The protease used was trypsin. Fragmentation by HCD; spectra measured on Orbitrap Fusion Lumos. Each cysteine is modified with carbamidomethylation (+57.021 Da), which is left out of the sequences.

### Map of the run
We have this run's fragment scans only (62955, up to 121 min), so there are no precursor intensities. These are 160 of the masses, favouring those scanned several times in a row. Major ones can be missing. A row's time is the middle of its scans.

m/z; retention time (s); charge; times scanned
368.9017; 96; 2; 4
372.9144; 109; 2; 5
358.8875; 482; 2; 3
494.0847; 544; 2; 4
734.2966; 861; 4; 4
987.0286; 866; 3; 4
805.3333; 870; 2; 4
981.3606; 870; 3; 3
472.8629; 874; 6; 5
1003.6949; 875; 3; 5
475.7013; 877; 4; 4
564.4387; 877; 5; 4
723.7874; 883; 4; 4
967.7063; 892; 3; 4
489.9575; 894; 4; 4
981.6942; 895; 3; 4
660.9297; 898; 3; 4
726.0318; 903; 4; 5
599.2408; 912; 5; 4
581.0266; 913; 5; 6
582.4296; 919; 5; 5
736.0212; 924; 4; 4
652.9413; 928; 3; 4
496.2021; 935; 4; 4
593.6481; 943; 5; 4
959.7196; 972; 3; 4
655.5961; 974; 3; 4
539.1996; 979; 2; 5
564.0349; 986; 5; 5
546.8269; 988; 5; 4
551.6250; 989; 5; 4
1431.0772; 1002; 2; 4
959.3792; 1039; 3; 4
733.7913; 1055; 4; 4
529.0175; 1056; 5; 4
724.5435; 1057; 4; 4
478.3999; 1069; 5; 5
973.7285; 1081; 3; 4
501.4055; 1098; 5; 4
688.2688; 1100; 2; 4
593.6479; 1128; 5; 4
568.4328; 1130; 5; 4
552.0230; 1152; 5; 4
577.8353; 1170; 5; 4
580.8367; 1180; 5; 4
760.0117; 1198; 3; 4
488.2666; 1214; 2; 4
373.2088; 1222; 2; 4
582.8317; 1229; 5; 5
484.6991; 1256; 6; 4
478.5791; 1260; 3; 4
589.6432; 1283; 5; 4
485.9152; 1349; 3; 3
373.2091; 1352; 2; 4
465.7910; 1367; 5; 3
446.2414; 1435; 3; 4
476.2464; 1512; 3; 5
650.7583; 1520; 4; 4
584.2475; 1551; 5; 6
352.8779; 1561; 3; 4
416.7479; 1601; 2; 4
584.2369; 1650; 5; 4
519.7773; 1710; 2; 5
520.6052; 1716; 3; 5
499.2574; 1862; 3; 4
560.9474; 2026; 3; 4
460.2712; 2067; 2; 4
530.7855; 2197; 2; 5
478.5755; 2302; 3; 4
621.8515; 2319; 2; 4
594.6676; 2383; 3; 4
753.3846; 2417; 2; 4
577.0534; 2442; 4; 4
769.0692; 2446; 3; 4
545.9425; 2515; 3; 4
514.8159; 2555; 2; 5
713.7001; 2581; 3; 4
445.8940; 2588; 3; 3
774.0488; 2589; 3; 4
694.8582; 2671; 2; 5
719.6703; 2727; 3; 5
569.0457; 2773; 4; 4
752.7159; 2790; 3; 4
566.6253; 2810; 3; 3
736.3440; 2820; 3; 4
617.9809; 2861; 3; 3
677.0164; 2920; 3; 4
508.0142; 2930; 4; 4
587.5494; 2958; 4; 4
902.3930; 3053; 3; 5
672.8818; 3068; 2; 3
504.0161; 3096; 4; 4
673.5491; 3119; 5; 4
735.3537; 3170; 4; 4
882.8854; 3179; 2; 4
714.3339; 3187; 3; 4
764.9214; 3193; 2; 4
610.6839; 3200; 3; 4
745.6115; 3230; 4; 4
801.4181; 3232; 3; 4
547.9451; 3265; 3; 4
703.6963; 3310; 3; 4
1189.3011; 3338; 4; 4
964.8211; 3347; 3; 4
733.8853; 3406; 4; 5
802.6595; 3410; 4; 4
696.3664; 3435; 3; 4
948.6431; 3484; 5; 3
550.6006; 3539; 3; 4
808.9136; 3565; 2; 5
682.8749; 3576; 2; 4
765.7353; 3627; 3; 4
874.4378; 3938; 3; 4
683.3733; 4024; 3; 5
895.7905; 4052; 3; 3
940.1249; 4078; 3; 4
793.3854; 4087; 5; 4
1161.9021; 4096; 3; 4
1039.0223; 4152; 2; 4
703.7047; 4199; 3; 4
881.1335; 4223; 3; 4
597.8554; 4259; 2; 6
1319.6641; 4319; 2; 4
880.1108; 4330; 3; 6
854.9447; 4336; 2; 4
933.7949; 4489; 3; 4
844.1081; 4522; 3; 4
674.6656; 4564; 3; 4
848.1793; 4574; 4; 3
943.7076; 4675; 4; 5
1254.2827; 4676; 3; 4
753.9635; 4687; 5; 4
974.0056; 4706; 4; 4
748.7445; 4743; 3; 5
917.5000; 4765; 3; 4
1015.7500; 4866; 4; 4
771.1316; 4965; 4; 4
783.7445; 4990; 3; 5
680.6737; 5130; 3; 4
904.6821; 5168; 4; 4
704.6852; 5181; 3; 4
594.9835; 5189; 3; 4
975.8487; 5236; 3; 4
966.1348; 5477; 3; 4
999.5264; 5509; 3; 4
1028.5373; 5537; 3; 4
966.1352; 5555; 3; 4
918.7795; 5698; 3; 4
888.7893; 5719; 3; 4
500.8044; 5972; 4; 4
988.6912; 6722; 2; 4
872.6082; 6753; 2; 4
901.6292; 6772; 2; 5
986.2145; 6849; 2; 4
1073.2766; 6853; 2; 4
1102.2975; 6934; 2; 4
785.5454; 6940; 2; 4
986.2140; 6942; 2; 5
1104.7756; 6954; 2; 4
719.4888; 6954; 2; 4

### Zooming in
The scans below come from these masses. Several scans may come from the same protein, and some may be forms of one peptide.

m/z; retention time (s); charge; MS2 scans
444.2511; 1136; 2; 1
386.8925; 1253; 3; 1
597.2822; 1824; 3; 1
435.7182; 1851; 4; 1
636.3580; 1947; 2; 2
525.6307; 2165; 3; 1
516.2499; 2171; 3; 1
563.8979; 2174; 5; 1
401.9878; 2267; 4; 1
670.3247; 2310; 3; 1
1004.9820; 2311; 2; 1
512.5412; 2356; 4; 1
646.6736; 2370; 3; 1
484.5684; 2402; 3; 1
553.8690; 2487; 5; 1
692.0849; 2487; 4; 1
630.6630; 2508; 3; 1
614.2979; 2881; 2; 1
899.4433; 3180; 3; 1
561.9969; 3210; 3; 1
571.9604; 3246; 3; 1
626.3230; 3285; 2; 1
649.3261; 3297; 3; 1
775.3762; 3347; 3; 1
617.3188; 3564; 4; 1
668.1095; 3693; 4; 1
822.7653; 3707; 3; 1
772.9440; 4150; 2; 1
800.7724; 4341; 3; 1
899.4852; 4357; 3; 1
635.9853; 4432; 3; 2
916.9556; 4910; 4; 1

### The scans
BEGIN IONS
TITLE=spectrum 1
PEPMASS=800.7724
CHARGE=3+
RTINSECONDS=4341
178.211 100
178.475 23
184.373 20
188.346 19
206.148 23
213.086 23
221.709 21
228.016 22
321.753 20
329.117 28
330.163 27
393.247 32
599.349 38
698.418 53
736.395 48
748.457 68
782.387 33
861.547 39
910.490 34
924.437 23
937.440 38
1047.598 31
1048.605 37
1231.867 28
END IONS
Fragment ions:
330.163  b3
393.247  y3
599.349  b5
698.418  b6
748.457  y6
861.547  y7
910.490  b8
1047.598  y9
1048.605  y9 13C
Best hit: SELIRVPDIGSGEGEIIELFVK (confidence 0.90)

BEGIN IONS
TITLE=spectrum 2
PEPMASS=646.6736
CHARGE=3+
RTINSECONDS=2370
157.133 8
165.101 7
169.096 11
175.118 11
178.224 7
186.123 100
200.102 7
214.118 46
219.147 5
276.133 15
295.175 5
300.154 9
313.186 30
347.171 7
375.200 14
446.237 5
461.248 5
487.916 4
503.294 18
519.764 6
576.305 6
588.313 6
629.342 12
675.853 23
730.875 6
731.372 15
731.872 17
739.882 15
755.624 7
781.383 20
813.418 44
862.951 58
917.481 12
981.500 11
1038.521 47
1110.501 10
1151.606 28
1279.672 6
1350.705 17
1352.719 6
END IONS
Fragment ions:
175.118  y1
186.123  a2
200.102  int. QA
214.118  b2
276.133  int. FQ
295.175  b3-H2O
313.186  b3
347.171  int. FQA
375.200  y3
446.237  int. VFQA
503.294  y4
519.764  y9^2+
576.305  y10^2+
588.313  b5
675.853  y12^2+
730.875  y13-H2O^2+
731.372  y13-NH3^2+
731.872  y13-NH3^2+ 13C
739.882  y13^2+
781.383  y6
813.418  y14^2+
862.951  y15^2+
981.500  y8
1038.521  y9
1151.606  y10
1279.672  y11
1350.705  y12
Best hit: NVVFQAQLGTVYDKAER (confidence 0.99)

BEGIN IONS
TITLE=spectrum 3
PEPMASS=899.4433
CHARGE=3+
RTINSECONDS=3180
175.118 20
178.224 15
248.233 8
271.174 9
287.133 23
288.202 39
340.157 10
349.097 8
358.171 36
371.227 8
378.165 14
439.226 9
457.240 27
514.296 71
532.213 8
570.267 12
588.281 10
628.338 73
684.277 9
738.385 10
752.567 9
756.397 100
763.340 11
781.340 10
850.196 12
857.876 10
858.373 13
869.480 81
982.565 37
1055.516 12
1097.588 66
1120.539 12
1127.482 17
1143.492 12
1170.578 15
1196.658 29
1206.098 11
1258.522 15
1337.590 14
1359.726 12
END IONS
Fragment ions:
175.118  y1
271.174  y2-NH3
287.133  b3
288.202  y2
340.157  b4-H2O
349.097  int. MGC
358.171  b4
378.165  int. YVD
439.226  b5-H2O
457.240  b5
514.296  y4
570.267  b6-H2O
588.281  b6
628.338  y5
738.385  y6-H2O
756.397  y6
857.876  b16^2+
858.373  b16^2+ 13C
869.480  y7
982.565  y8
1097.588  y9
1120.539  y19^2+
1196.658  y10
1337.590  b13
1359.726  y11
Best hit: ASQAVMGCGEKFAYVDILQNPEIR (confidence 0.99)

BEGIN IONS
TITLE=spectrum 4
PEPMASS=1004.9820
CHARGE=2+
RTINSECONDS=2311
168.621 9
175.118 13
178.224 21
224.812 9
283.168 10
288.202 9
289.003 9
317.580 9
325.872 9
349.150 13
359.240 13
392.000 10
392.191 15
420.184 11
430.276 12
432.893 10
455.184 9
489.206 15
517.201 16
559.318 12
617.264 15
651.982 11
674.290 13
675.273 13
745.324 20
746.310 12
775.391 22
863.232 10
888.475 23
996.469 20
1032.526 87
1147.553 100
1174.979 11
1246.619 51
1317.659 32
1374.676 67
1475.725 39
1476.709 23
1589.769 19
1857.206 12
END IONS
Fragment ions:
175.118  y1
288.202  y2
349.150  b4
359.240  y3
392.191  a5
420.184  b5
430.276  y4
517.201  b6-NH3
559.318  y5
617.264  b7-H2O
674.290  b8-H2O
675.273  b8-NH3
745.324  b9-H2O
746.310  b9-NH3
775.391  y7
888.475  y8
996.469  precursor-NH3^2+
1032.526  y10
1147.553  y11
1246.619  y12
1317.659  y13
1374.676  y14
1475.725  y15
1589.769  y16
Best hit: AGYGANTGAVDGSLSEEAALR (confidence 0.99)

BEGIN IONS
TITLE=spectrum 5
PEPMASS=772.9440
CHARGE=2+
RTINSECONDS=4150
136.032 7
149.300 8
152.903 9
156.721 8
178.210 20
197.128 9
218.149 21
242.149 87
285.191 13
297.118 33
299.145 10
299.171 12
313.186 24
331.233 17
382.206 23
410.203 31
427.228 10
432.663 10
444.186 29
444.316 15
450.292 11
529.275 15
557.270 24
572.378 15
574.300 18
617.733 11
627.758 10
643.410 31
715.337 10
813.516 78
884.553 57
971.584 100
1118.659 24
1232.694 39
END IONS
Fragment ions:
242.149  b3
285.191  a4
299.171  int. IAN
313.186  b4
410.203  b5-NH3
427.228  b5
557.270  b6-NH3
574.300  b6
971.584  y10
1118.659  y11
1232.694  y12
Best hit: GAIANFTAGLAQLLGK (confidence 0.90)

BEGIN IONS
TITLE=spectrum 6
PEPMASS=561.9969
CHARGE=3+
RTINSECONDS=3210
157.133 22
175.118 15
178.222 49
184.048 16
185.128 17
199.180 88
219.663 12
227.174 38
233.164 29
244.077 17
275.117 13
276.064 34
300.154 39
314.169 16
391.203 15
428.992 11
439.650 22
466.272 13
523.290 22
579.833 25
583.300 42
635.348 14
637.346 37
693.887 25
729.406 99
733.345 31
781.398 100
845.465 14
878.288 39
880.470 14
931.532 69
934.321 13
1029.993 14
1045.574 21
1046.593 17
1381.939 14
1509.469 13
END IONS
Fragment ions:
157.133  int. IA-CO
175.118  y1
185.128  int. IA
199.180  a2
227.174  b2
300.154  int. AID
314.169  int. EIA
466.272  y8^2+
523.290  y9^2+
579.833  y10^2+
635.348  y5
637.346  y11^2+
693.887  y12^2+
729.406  y13^2+
931.532  y8
1045.574  y9
Best hit: IIAIDINPAKFEIAR (confidence 0.99)

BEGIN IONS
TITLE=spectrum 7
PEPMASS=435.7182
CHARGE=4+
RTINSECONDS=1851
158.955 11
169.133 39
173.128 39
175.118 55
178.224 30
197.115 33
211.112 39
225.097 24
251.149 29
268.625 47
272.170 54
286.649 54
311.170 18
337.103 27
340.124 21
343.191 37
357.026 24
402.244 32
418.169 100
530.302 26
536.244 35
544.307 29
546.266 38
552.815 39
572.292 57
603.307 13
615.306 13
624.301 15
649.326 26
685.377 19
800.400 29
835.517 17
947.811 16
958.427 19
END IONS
Fragment ions:
169.133  a2
175.118  y1
211.112  b4^2+
225.097  int. SH
251.149  int. LH
268.625  b5^2+
272.170  y2
286.649  y4^2+
340.124  int. SHD
343.191  y5^2+
536.244  b5
546.266  y8^2+
572.292  y4
649.326  b6
685.377  y5
800.400  y6
Best hit: PVSHDLYQDLHYPR (confidence 0.99)

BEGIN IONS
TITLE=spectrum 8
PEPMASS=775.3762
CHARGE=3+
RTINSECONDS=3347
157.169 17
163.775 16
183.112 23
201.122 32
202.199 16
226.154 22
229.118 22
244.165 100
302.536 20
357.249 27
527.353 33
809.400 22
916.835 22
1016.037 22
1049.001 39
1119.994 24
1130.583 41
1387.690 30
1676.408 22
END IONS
Fragment ions:
201.122  a2
226.154  y2-H2O
229.118  b2
244.165  y2
357.249  y3
527.353  y5
1130.583  y11
1387.690  y13
Best hit: LDNAEAWHWASCDAGIGIIPK (confidence 0.90)

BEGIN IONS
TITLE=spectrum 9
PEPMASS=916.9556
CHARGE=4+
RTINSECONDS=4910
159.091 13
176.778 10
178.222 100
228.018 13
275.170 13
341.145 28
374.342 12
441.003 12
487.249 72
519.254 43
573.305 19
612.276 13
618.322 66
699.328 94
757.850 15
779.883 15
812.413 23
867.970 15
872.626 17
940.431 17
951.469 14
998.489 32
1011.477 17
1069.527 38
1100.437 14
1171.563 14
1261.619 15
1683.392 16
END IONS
Fragment ions:
159.091  Imm-W
275.170  y3
341.145  int. PEN
487.249  y5
519.254  b5
618.322  b6
699.328  y7
812.413  y8
998.489  y9
1011.477  b10-H2O
1069.527  y10
Best hit: AGQYVVPNAESGAEALAAVNMPENLVAWLPDPDGAK (confidence 0.60); something unlisted (confidence 0.40)

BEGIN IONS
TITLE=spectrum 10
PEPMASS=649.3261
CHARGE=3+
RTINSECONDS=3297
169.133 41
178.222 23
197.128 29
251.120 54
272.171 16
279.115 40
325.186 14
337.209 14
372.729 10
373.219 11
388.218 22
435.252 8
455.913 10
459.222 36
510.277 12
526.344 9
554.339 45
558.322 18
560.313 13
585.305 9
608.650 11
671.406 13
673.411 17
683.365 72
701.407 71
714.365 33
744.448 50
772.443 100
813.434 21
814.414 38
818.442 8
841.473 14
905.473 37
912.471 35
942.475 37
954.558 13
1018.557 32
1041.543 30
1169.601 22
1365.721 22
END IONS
Fragment ions: nothing assigned
Best hit: no reliable match
Part of the spectrum fits: LRGGAVFAPVFDPVQVEVGFHTPR [z=4] - y2 272.171, y3 373.219, y4 510.277, b6 554.339, b7 701.407, y6 714.365, b8 772.443, y7 813.434, y8 942.475, y9 1041.543, y10 1169.601, y12 1365.721

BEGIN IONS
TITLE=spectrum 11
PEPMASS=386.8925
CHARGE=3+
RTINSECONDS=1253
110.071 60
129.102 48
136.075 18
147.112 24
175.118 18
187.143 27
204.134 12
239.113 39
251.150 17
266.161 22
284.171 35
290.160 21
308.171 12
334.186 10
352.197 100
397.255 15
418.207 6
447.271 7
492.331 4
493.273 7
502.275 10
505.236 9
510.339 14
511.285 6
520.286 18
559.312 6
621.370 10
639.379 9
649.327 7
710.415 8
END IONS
Fragment ions:
110.071  Imm-H
129.102  y1-H2O
147.112  y1
239.113  b2
251.150  int. LH
266.161  y2-H2O
284.171  y2
334.186  b3-H2O
352.197  b3
397.255  y3
492.331  y4-H2O
493.273  int. ELLH
502.275  b5-H2O
510.339  y4
520.286  b5
621.370  y5-H2O
639.379  y5
649.327  b6
710.415  y6
Best hit: HTLPAELLHK (confidence 0.99)

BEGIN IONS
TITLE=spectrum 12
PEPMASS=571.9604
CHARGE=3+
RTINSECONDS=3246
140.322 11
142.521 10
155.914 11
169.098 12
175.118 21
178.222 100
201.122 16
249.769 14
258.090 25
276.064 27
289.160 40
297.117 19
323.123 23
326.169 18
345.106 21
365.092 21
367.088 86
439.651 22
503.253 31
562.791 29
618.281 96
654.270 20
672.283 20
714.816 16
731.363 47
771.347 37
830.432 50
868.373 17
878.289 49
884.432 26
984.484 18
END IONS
Fragment ions:
175.118  y1
289.160  y2
297.117  b3-H2O
503.253  y4
618.281  y5
654.270  b6-H2O
672.283  b6
731.363  y6
771.347  b7
830.432  y7
884.432  b8
Best hit: EGQEVEVLVLDVDNR (confidence 0.99)

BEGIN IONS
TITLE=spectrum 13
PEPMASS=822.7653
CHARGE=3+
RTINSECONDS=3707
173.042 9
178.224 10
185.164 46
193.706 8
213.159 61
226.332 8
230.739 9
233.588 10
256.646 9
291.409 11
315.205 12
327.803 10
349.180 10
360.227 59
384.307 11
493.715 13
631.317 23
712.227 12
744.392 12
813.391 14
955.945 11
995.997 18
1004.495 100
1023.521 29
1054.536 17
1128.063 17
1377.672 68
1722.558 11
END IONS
Fragment ions:
185.164  a2
213.159  b2
360.227  b3
631.317  int. PFSNGK
813.391  y7
1004.495  y19^2+
1023.521  y9
1377.672  y13
Best hit: VIFVPFSNGKPAGEPIDFATGFR (confidence 0.90)

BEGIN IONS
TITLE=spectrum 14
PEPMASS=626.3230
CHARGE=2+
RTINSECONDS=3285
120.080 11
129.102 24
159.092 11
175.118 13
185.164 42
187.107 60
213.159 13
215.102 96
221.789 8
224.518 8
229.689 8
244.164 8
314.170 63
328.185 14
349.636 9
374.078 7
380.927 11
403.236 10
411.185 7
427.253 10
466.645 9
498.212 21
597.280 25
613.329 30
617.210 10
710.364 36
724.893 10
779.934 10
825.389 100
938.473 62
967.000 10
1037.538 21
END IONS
Fragment ions:
175.118  y1
185.164  int. VI-CO
187.107  a2
213.159  int. VI
215.102  b2
314.170  b3
328.185  int. VID
427.253  b4
498.212  y3
597.280  y4
710.364  y5
825.389  y6
938.473  y7
1037.538  y8
Best hit: DVVIDLVCYR (confidence 0.99)

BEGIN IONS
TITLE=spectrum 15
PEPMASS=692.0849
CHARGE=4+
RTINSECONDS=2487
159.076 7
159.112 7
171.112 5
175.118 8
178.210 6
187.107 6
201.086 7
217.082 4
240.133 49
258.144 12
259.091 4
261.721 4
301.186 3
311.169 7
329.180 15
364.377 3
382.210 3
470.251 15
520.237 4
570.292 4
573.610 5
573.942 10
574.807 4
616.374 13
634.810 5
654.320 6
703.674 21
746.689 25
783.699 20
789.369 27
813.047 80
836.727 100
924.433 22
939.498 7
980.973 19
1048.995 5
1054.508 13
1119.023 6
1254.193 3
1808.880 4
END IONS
Fragment ions:
159.076  b2
159.112  int. SV-CO
171.112  int. VA
175.118  y1
187.107  int. SV
201.086  int. AE
240.133  b3-H2O
258.144  b3
259.091  int. EE
301.186  a4
311.169  b4-H2O
329.180  b4
382.210  b5-H2O
470.251  y8^2+
570.292  y10^2+
573.610  y15^3+
573.942  y15^3+ 13C
616.374  y5
634.810  y11^2+
654.320  y17^3+
789.369  y20^3+
813.047  y21^3+
836.727  y22^3+
924.433  y16^2+
939.498  y8
980.973  y17^2+
1054.508  y18^2+
1119.023  y19^2+
Best hit: ASVAAEEFLEHANQEAEHADKLAER (confidence 0.99)

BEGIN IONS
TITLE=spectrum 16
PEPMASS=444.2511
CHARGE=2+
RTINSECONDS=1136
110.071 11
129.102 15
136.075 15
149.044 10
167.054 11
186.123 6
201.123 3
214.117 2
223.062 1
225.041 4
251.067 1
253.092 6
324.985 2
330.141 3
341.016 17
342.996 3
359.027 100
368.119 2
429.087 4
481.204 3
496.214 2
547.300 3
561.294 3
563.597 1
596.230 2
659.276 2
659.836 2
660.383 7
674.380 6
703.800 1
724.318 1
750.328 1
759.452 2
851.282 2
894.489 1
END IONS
Fragment ions:
186.123  a2
214.117  b2
561.294  y5
674.380  y6
Best hit: NVLVESAR (confidence 0.30); something unlisted (confidence 0.70)

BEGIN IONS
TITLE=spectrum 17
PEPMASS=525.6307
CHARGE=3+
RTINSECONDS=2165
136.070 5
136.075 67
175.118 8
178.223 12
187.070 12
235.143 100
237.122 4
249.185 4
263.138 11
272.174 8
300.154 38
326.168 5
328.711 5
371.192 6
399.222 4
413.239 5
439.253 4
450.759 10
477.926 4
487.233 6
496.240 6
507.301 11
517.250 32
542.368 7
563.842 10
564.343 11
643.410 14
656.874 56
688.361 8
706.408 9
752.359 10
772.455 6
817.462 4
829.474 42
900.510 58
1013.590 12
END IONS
Fragment ions:
136.075  Imm-Y
187.070  int. GE
235.143  a2
263.138  b2
300.154  int. GEL
371.192  int. LAGE
399.222  int. VGEL
413.239  int. GELL
450.759  y9^2+
507.301  y10^2+
542.368  y5
563.842  y11^2+
564.343  y11^2+ 13C
643.410  y6
656.874  y13^2+
706.408  y14^2+
772.455  y7
829.474  y8
900.510  y9
1013.590  y10
Best hit: YVGELLAGETGPLKK (confidence 0.99)

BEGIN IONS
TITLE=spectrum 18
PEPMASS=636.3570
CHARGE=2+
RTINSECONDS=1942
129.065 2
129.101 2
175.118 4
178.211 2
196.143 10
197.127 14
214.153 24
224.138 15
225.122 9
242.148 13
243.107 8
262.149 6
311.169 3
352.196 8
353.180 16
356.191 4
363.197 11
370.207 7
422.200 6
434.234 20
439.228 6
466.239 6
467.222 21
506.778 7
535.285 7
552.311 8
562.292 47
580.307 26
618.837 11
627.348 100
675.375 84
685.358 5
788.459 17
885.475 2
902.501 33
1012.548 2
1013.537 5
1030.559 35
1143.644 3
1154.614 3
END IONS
Fragment ions: nothing assigned
Best hit: no peptide assigned

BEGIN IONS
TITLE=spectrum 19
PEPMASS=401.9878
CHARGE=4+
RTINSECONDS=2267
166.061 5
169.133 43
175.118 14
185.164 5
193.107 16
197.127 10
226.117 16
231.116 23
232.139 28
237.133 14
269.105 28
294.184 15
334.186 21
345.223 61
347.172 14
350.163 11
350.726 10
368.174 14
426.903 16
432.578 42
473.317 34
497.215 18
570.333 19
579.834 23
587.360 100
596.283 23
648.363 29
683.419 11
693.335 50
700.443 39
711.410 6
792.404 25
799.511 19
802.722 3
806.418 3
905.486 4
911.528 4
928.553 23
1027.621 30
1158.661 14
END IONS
Fragment ions:
175.118  y1
347.172  b6^2+
350.726  y6^2+
587.360  y11-H2O^2+
693.335  b6
700.443  y6
799.511  y7
806.418  b7
905.486  b8
Best hit: RQEHAALVEVILAR (confidence 0.85); something unlisted (confidence 0.15)

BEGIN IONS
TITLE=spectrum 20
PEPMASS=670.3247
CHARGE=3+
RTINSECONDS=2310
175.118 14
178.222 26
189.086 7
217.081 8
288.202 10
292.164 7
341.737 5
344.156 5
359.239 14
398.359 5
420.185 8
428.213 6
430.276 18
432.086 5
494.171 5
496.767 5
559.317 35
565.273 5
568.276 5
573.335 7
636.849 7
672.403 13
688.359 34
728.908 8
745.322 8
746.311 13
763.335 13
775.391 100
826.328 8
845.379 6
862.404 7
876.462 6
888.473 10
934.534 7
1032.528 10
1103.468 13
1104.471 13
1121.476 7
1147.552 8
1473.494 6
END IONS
The same neutral mass as scan 4, in a different charge state and at about the same time. Shared peaks include that scan's y2, y3, y4, y5, y7, y8, y10 and y11.
Fragment ions:
175.118  y1
189.086  int. SE-CO
217.081  int. SE
288.202  y2
344.156  int. GANT
359.239  y3
420.185  b5
430.276  y4
559.317  y5
565.273  y11-H2O^2+
688.359  y6
745.322  b9-H2O
746.311  b9-NH3
763.335  b9
775.391  y7
845.379  b10-NH3
862.404  b10
888.473  y8
1032.528  y10
1103.468  b13-H2O
1104.471  b13-H2O 13C
1121.476  b13
1147.552  y11
Best hit: AGYGANTGAVDGSLSEEAALR (confidence 0.99)

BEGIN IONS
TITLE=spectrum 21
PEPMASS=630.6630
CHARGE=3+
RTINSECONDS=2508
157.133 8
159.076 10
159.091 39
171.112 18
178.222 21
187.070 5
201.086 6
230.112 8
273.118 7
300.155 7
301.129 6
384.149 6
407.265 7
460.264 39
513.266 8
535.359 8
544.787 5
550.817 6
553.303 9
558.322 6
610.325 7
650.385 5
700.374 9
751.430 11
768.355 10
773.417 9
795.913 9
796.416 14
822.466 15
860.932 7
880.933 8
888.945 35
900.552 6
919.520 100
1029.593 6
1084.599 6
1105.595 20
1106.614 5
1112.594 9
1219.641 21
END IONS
Fragment ions:
159.076  int. GE-CO
159.091  Imm-W
171.112  b2
187.070  int. GE
273.118  int. GNT
300.155  b3
301.129  int. NW
407.265  y3
460.264  y8^2+
513.266  int. PATDK
535.359  y4
544.787  y9-NH3^2+
553.303  y9^2+
610.325  y10^2+
650.385  y5
751.430  y6
768.355  b8-NH3
795.913  y14^2+
796.416  y14^2+ 13C
822.466  y7
888.945  y16^2+
919.520  y8
1105.595  y9
1219.641  y10
Best hit: LGEGNTVNWPATDKFIK (confidence 0.99)

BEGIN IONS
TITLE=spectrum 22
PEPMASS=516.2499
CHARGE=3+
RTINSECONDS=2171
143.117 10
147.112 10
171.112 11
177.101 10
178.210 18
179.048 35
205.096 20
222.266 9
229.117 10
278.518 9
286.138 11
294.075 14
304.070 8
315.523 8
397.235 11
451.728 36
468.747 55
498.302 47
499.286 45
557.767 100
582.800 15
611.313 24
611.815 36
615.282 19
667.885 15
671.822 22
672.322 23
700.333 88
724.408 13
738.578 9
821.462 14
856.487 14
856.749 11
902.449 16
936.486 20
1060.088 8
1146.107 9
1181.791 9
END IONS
Fragment ions:
143.117  int. GI-CO
171.112  int. GI
177.101  a2
179.048  y1
205.096  b2
229.117  int. ID
286.138  int. GID
294.075  y2
451.728  y7^2+
557.767  y9^2+
615.282  y10^2+
671.822  y11^2+
672.322  y11^2+ 13C
700.333  y12^2+
902.449  y7
Best hit: FGIDPDKRNPLDC (confidence 0.99)

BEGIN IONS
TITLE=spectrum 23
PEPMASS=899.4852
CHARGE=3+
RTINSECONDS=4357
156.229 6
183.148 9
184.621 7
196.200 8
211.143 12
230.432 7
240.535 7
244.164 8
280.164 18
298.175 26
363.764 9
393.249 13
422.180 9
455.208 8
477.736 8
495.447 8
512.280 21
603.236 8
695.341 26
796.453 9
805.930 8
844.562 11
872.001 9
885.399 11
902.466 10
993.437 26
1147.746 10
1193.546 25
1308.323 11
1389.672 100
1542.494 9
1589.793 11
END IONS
Fragment ions:
244.164  y2
512.280  y5
796.453  b8
902.466  y8
Best hit: VGEGVQLLPM(+15.99)TAGEIVLAYNLPGNPK (confidence 0.60); something unlisted (confidence 0.40)

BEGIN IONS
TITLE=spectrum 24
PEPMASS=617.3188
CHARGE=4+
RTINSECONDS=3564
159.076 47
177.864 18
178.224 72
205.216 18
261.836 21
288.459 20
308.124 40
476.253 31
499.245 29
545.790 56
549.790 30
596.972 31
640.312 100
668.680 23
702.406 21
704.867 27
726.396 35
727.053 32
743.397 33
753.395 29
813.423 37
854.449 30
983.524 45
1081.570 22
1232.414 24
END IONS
Fragment ions:
159.076  b2
640.312  y6
727.053  y20^3+
753.395  y7
854.449  y8
1081.570  y11
Best hit: SAEPYLQQLHAFVGATLGEAAHR (confidence 0.90)

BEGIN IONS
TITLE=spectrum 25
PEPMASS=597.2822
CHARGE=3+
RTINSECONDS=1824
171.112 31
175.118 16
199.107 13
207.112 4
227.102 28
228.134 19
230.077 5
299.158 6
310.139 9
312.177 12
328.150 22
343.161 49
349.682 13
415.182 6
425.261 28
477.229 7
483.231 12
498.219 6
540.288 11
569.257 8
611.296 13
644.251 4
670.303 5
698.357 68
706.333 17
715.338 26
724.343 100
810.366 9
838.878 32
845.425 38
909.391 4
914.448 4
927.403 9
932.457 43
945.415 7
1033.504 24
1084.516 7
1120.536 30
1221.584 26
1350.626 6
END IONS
Fragment ions: nothing assigned
Best hit: unassigned

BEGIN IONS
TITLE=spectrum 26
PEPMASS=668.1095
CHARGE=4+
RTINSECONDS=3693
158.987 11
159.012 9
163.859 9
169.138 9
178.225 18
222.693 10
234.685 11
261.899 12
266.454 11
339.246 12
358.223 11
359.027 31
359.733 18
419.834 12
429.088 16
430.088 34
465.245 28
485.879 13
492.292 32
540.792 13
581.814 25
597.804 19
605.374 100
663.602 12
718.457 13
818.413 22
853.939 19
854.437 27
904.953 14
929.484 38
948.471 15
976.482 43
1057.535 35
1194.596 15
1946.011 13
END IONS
Fragment ions:
359.733  b7^2+
465.245  y8^2+
492.292  b5
597.804  y11^2+
605.374  b6
663.602  precursor-H2O^4+
718.457  b7
818.413  y15^2+
853.939  y16^2+
854.437  y16^2+ 13C
929.484  y8
976.482  y19^2+
1057.535  y10
1194.596  y11
Best hit: HGLALLLGSTANDVLHGAPCDVLAVR (confidence 0.90)

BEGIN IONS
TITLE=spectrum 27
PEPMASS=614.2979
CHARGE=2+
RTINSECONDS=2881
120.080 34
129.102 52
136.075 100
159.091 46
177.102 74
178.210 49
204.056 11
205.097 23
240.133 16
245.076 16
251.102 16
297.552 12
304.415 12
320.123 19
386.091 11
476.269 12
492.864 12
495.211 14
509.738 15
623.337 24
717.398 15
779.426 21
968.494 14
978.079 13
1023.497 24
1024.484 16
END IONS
Fragment ions:
120.080  Imm-F
129.102  y1-H2O
177.102  a2
205.097  b2
320.123  b3
476.269  y4
623.337  y5
779.426  y7
1023.497  y9
Best hit: GFDEGVFESIK (confidence 0.99)

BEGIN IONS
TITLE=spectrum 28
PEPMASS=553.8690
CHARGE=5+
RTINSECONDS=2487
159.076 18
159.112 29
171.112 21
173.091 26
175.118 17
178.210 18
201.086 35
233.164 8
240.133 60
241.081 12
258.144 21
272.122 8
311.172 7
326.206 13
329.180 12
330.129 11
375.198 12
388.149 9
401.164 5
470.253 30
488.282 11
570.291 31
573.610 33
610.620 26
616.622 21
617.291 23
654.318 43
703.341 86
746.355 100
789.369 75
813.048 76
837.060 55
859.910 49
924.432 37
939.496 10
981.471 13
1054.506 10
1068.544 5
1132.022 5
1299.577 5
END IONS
The same neutral mass as scan 15, in a different charge state and at about the same time. Recurring here: that scan's y8^2+, y10^2+, y15^3+, y16^2+, y17^3+, y18^2+, y20^3+ and y21^3+.
Fragment ions:
159.076  b2
171.112  int. VA
173.091  int. AE-CO
175.118  y1
201.086  int. AE
240.133  b3-H2O
258.144  b3
272.122  int. AAE
311.172  b4-H2O
329.180  b4
330.129  int. AEE
375.198  y3
401.164  int. AAEE
470.253  y8^2+
488.282  y4
570.291  y10^2+
573.610  y15^3+
616.622  y16^3+
654.318  y17^3+
703.341  y18^3+
746.355  y19^3+
789.369  y20^3+
813.048  y21^3+
859.910  y15^2+
924.432  y16^2+
939.496  y8
1054.506  y18^2+
1068.544  y9
Best hit: ASVAAEEFLEHANQEAEHADKLAER (confidence 0.99)

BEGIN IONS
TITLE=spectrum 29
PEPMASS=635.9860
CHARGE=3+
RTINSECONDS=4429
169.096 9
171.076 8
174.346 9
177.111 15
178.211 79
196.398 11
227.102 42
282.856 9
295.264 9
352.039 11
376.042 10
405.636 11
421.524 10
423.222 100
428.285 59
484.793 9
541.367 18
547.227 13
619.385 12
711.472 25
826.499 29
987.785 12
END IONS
Fragment ions:
428.285  y4
541.367  y5
547.227  b4
711.472  y7
826.499  y8
Best hit: CTWVEQEFDGLIPALK (confidence 0.90)

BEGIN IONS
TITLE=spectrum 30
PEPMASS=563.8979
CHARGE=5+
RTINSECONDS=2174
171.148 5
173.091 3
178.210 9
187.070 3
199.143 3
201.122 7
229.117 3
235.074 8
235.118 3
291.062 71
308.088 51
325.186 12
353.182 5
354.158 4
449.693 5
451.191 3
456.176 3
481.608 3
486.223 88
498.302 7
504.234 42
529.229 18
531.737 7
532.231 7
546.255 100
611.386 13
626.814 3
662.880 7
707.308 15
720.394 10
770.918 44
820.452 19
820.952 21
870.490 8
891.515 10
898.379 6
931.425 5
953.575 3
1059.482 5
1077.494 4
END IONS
Fragment ions:
173.091  a2
353.182  b4-H2O
498.302  y4
611.386  y5
662.880  y11^2+
720.394  y12^2+
770.918  y13^2+
820.452  y14^2+
820.952  y14^2+ 13C
931.425  b10-H2O
953.575  y8
1059.482  b11-H2O
1077.494  b11
Best hit: EAGLPHTDAGQVVTDNEKQTLLTHLK (confidence 0.90)

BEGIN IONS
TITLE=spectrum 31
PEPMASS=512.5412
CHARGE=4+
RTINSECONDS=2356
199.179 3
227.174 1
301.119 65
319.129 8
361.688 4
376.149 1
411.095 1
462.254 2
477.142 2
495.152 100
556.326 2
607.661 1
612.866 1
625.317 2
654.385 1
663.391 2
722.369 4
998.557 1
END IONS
Fragment ions:
199.179  a2
227.174  b2
361.688  y6^2+
462.254  y4
556.326  b10^2+
607.661  y16^3+
612.866  b11^2+
625.317  y5
654.385  b12-H2O^2+
663.391  b12^2+
722.369  y6
Best hit: ILTGDKVRVELTPYDLSK (confidence 0.90)

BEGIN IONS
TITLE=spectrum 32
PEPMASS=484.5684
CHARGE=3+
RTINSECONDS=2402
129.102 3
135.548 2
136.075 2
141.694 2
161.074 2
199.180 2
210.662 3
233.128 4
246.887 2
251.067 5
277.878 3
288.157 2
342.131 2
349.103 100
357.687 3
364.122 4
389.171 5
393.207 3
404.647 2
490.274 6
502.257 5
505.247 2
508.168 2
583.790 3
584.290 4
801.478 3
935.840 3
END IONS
Fragment ions:
136.075  Imm-Y
161.074  a2
357.687  y6^2+
393.207  y7^2+
490.274  y4
502.257  y9^2+
583.790  y10^2+
584.290  y10^2+ 13C
Best hit: GMPYAFASHFAPR (confidence 0.90)

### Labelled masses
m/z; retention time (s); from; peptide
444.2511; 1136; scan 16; NVLVESAR (only a guess)
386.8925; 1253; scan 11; HTLPAELLHK
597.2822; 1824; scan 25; unknown
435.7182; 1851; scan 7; PVSHDLYQDLHYPR
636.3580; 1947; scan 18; unknown
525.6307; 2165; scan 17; YVGELLAGETGPLKK
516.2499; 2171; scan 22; FGIDPDKRNPLDC
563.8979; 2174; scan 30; EAGLPHTDAGQVVTDNEKQTLLTHLK
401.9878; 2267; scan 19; RQEHAALVEVILAR
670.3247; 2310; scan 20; AGYGANTGAVDGSLSEEAALR
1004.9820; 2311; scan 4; AGYGANTGAVDGSLSEEAALR
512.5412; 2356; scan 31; ILTGDKVRVELTPYDLSK
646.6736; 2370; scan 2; NVVFQAQLGTVYDKAER
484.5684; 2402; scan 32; GMPYAFASHFAPR
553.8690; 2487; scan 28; ASVAAEEFLEHANQEAEHADKLAER
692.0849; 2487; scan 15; ASVAAEEFLEHANQEAEHADKLAER
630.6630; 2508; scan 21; LGEGNTVNWPATDKFIK
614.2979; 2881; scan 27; GFDEGVFESIK
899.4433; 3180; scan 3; ASQAVMGCGEKFAYVDILQNPEIR
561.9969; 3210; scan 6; IIAIDINPAKFEIAR
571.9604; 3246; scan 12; EGQEVEVLVLDVDNR
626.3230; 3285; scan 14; DVVIDLVCYR
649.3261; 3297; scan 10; unknown
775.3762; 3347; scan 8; LDNAEAWHWASCDAGIGIIPK
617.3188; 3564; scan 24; SAEPYLQQLHAFVGATLGEAAHR
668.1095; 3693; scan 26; HGLALLLGSTANDVLHGAPCDVLAVR
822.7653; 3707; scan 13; VIFVPFSNGKPAGEPIDFATGFR
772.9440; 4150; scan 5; GAIANFTAGLAQLLGK
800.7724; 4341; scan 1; SELIRVPDIGSGEGEIIELFVK
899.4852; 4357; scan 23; VGEGVQLLPM(+15.99)TAGEIVLAYNLPGNPK (uncertain)
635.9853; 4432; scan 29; CTWVEQEFDGLIPALK
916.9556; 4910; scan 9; AGQYVVPNAESGAEALAAVNMPENLVAWLPDPDGAK (uncertain)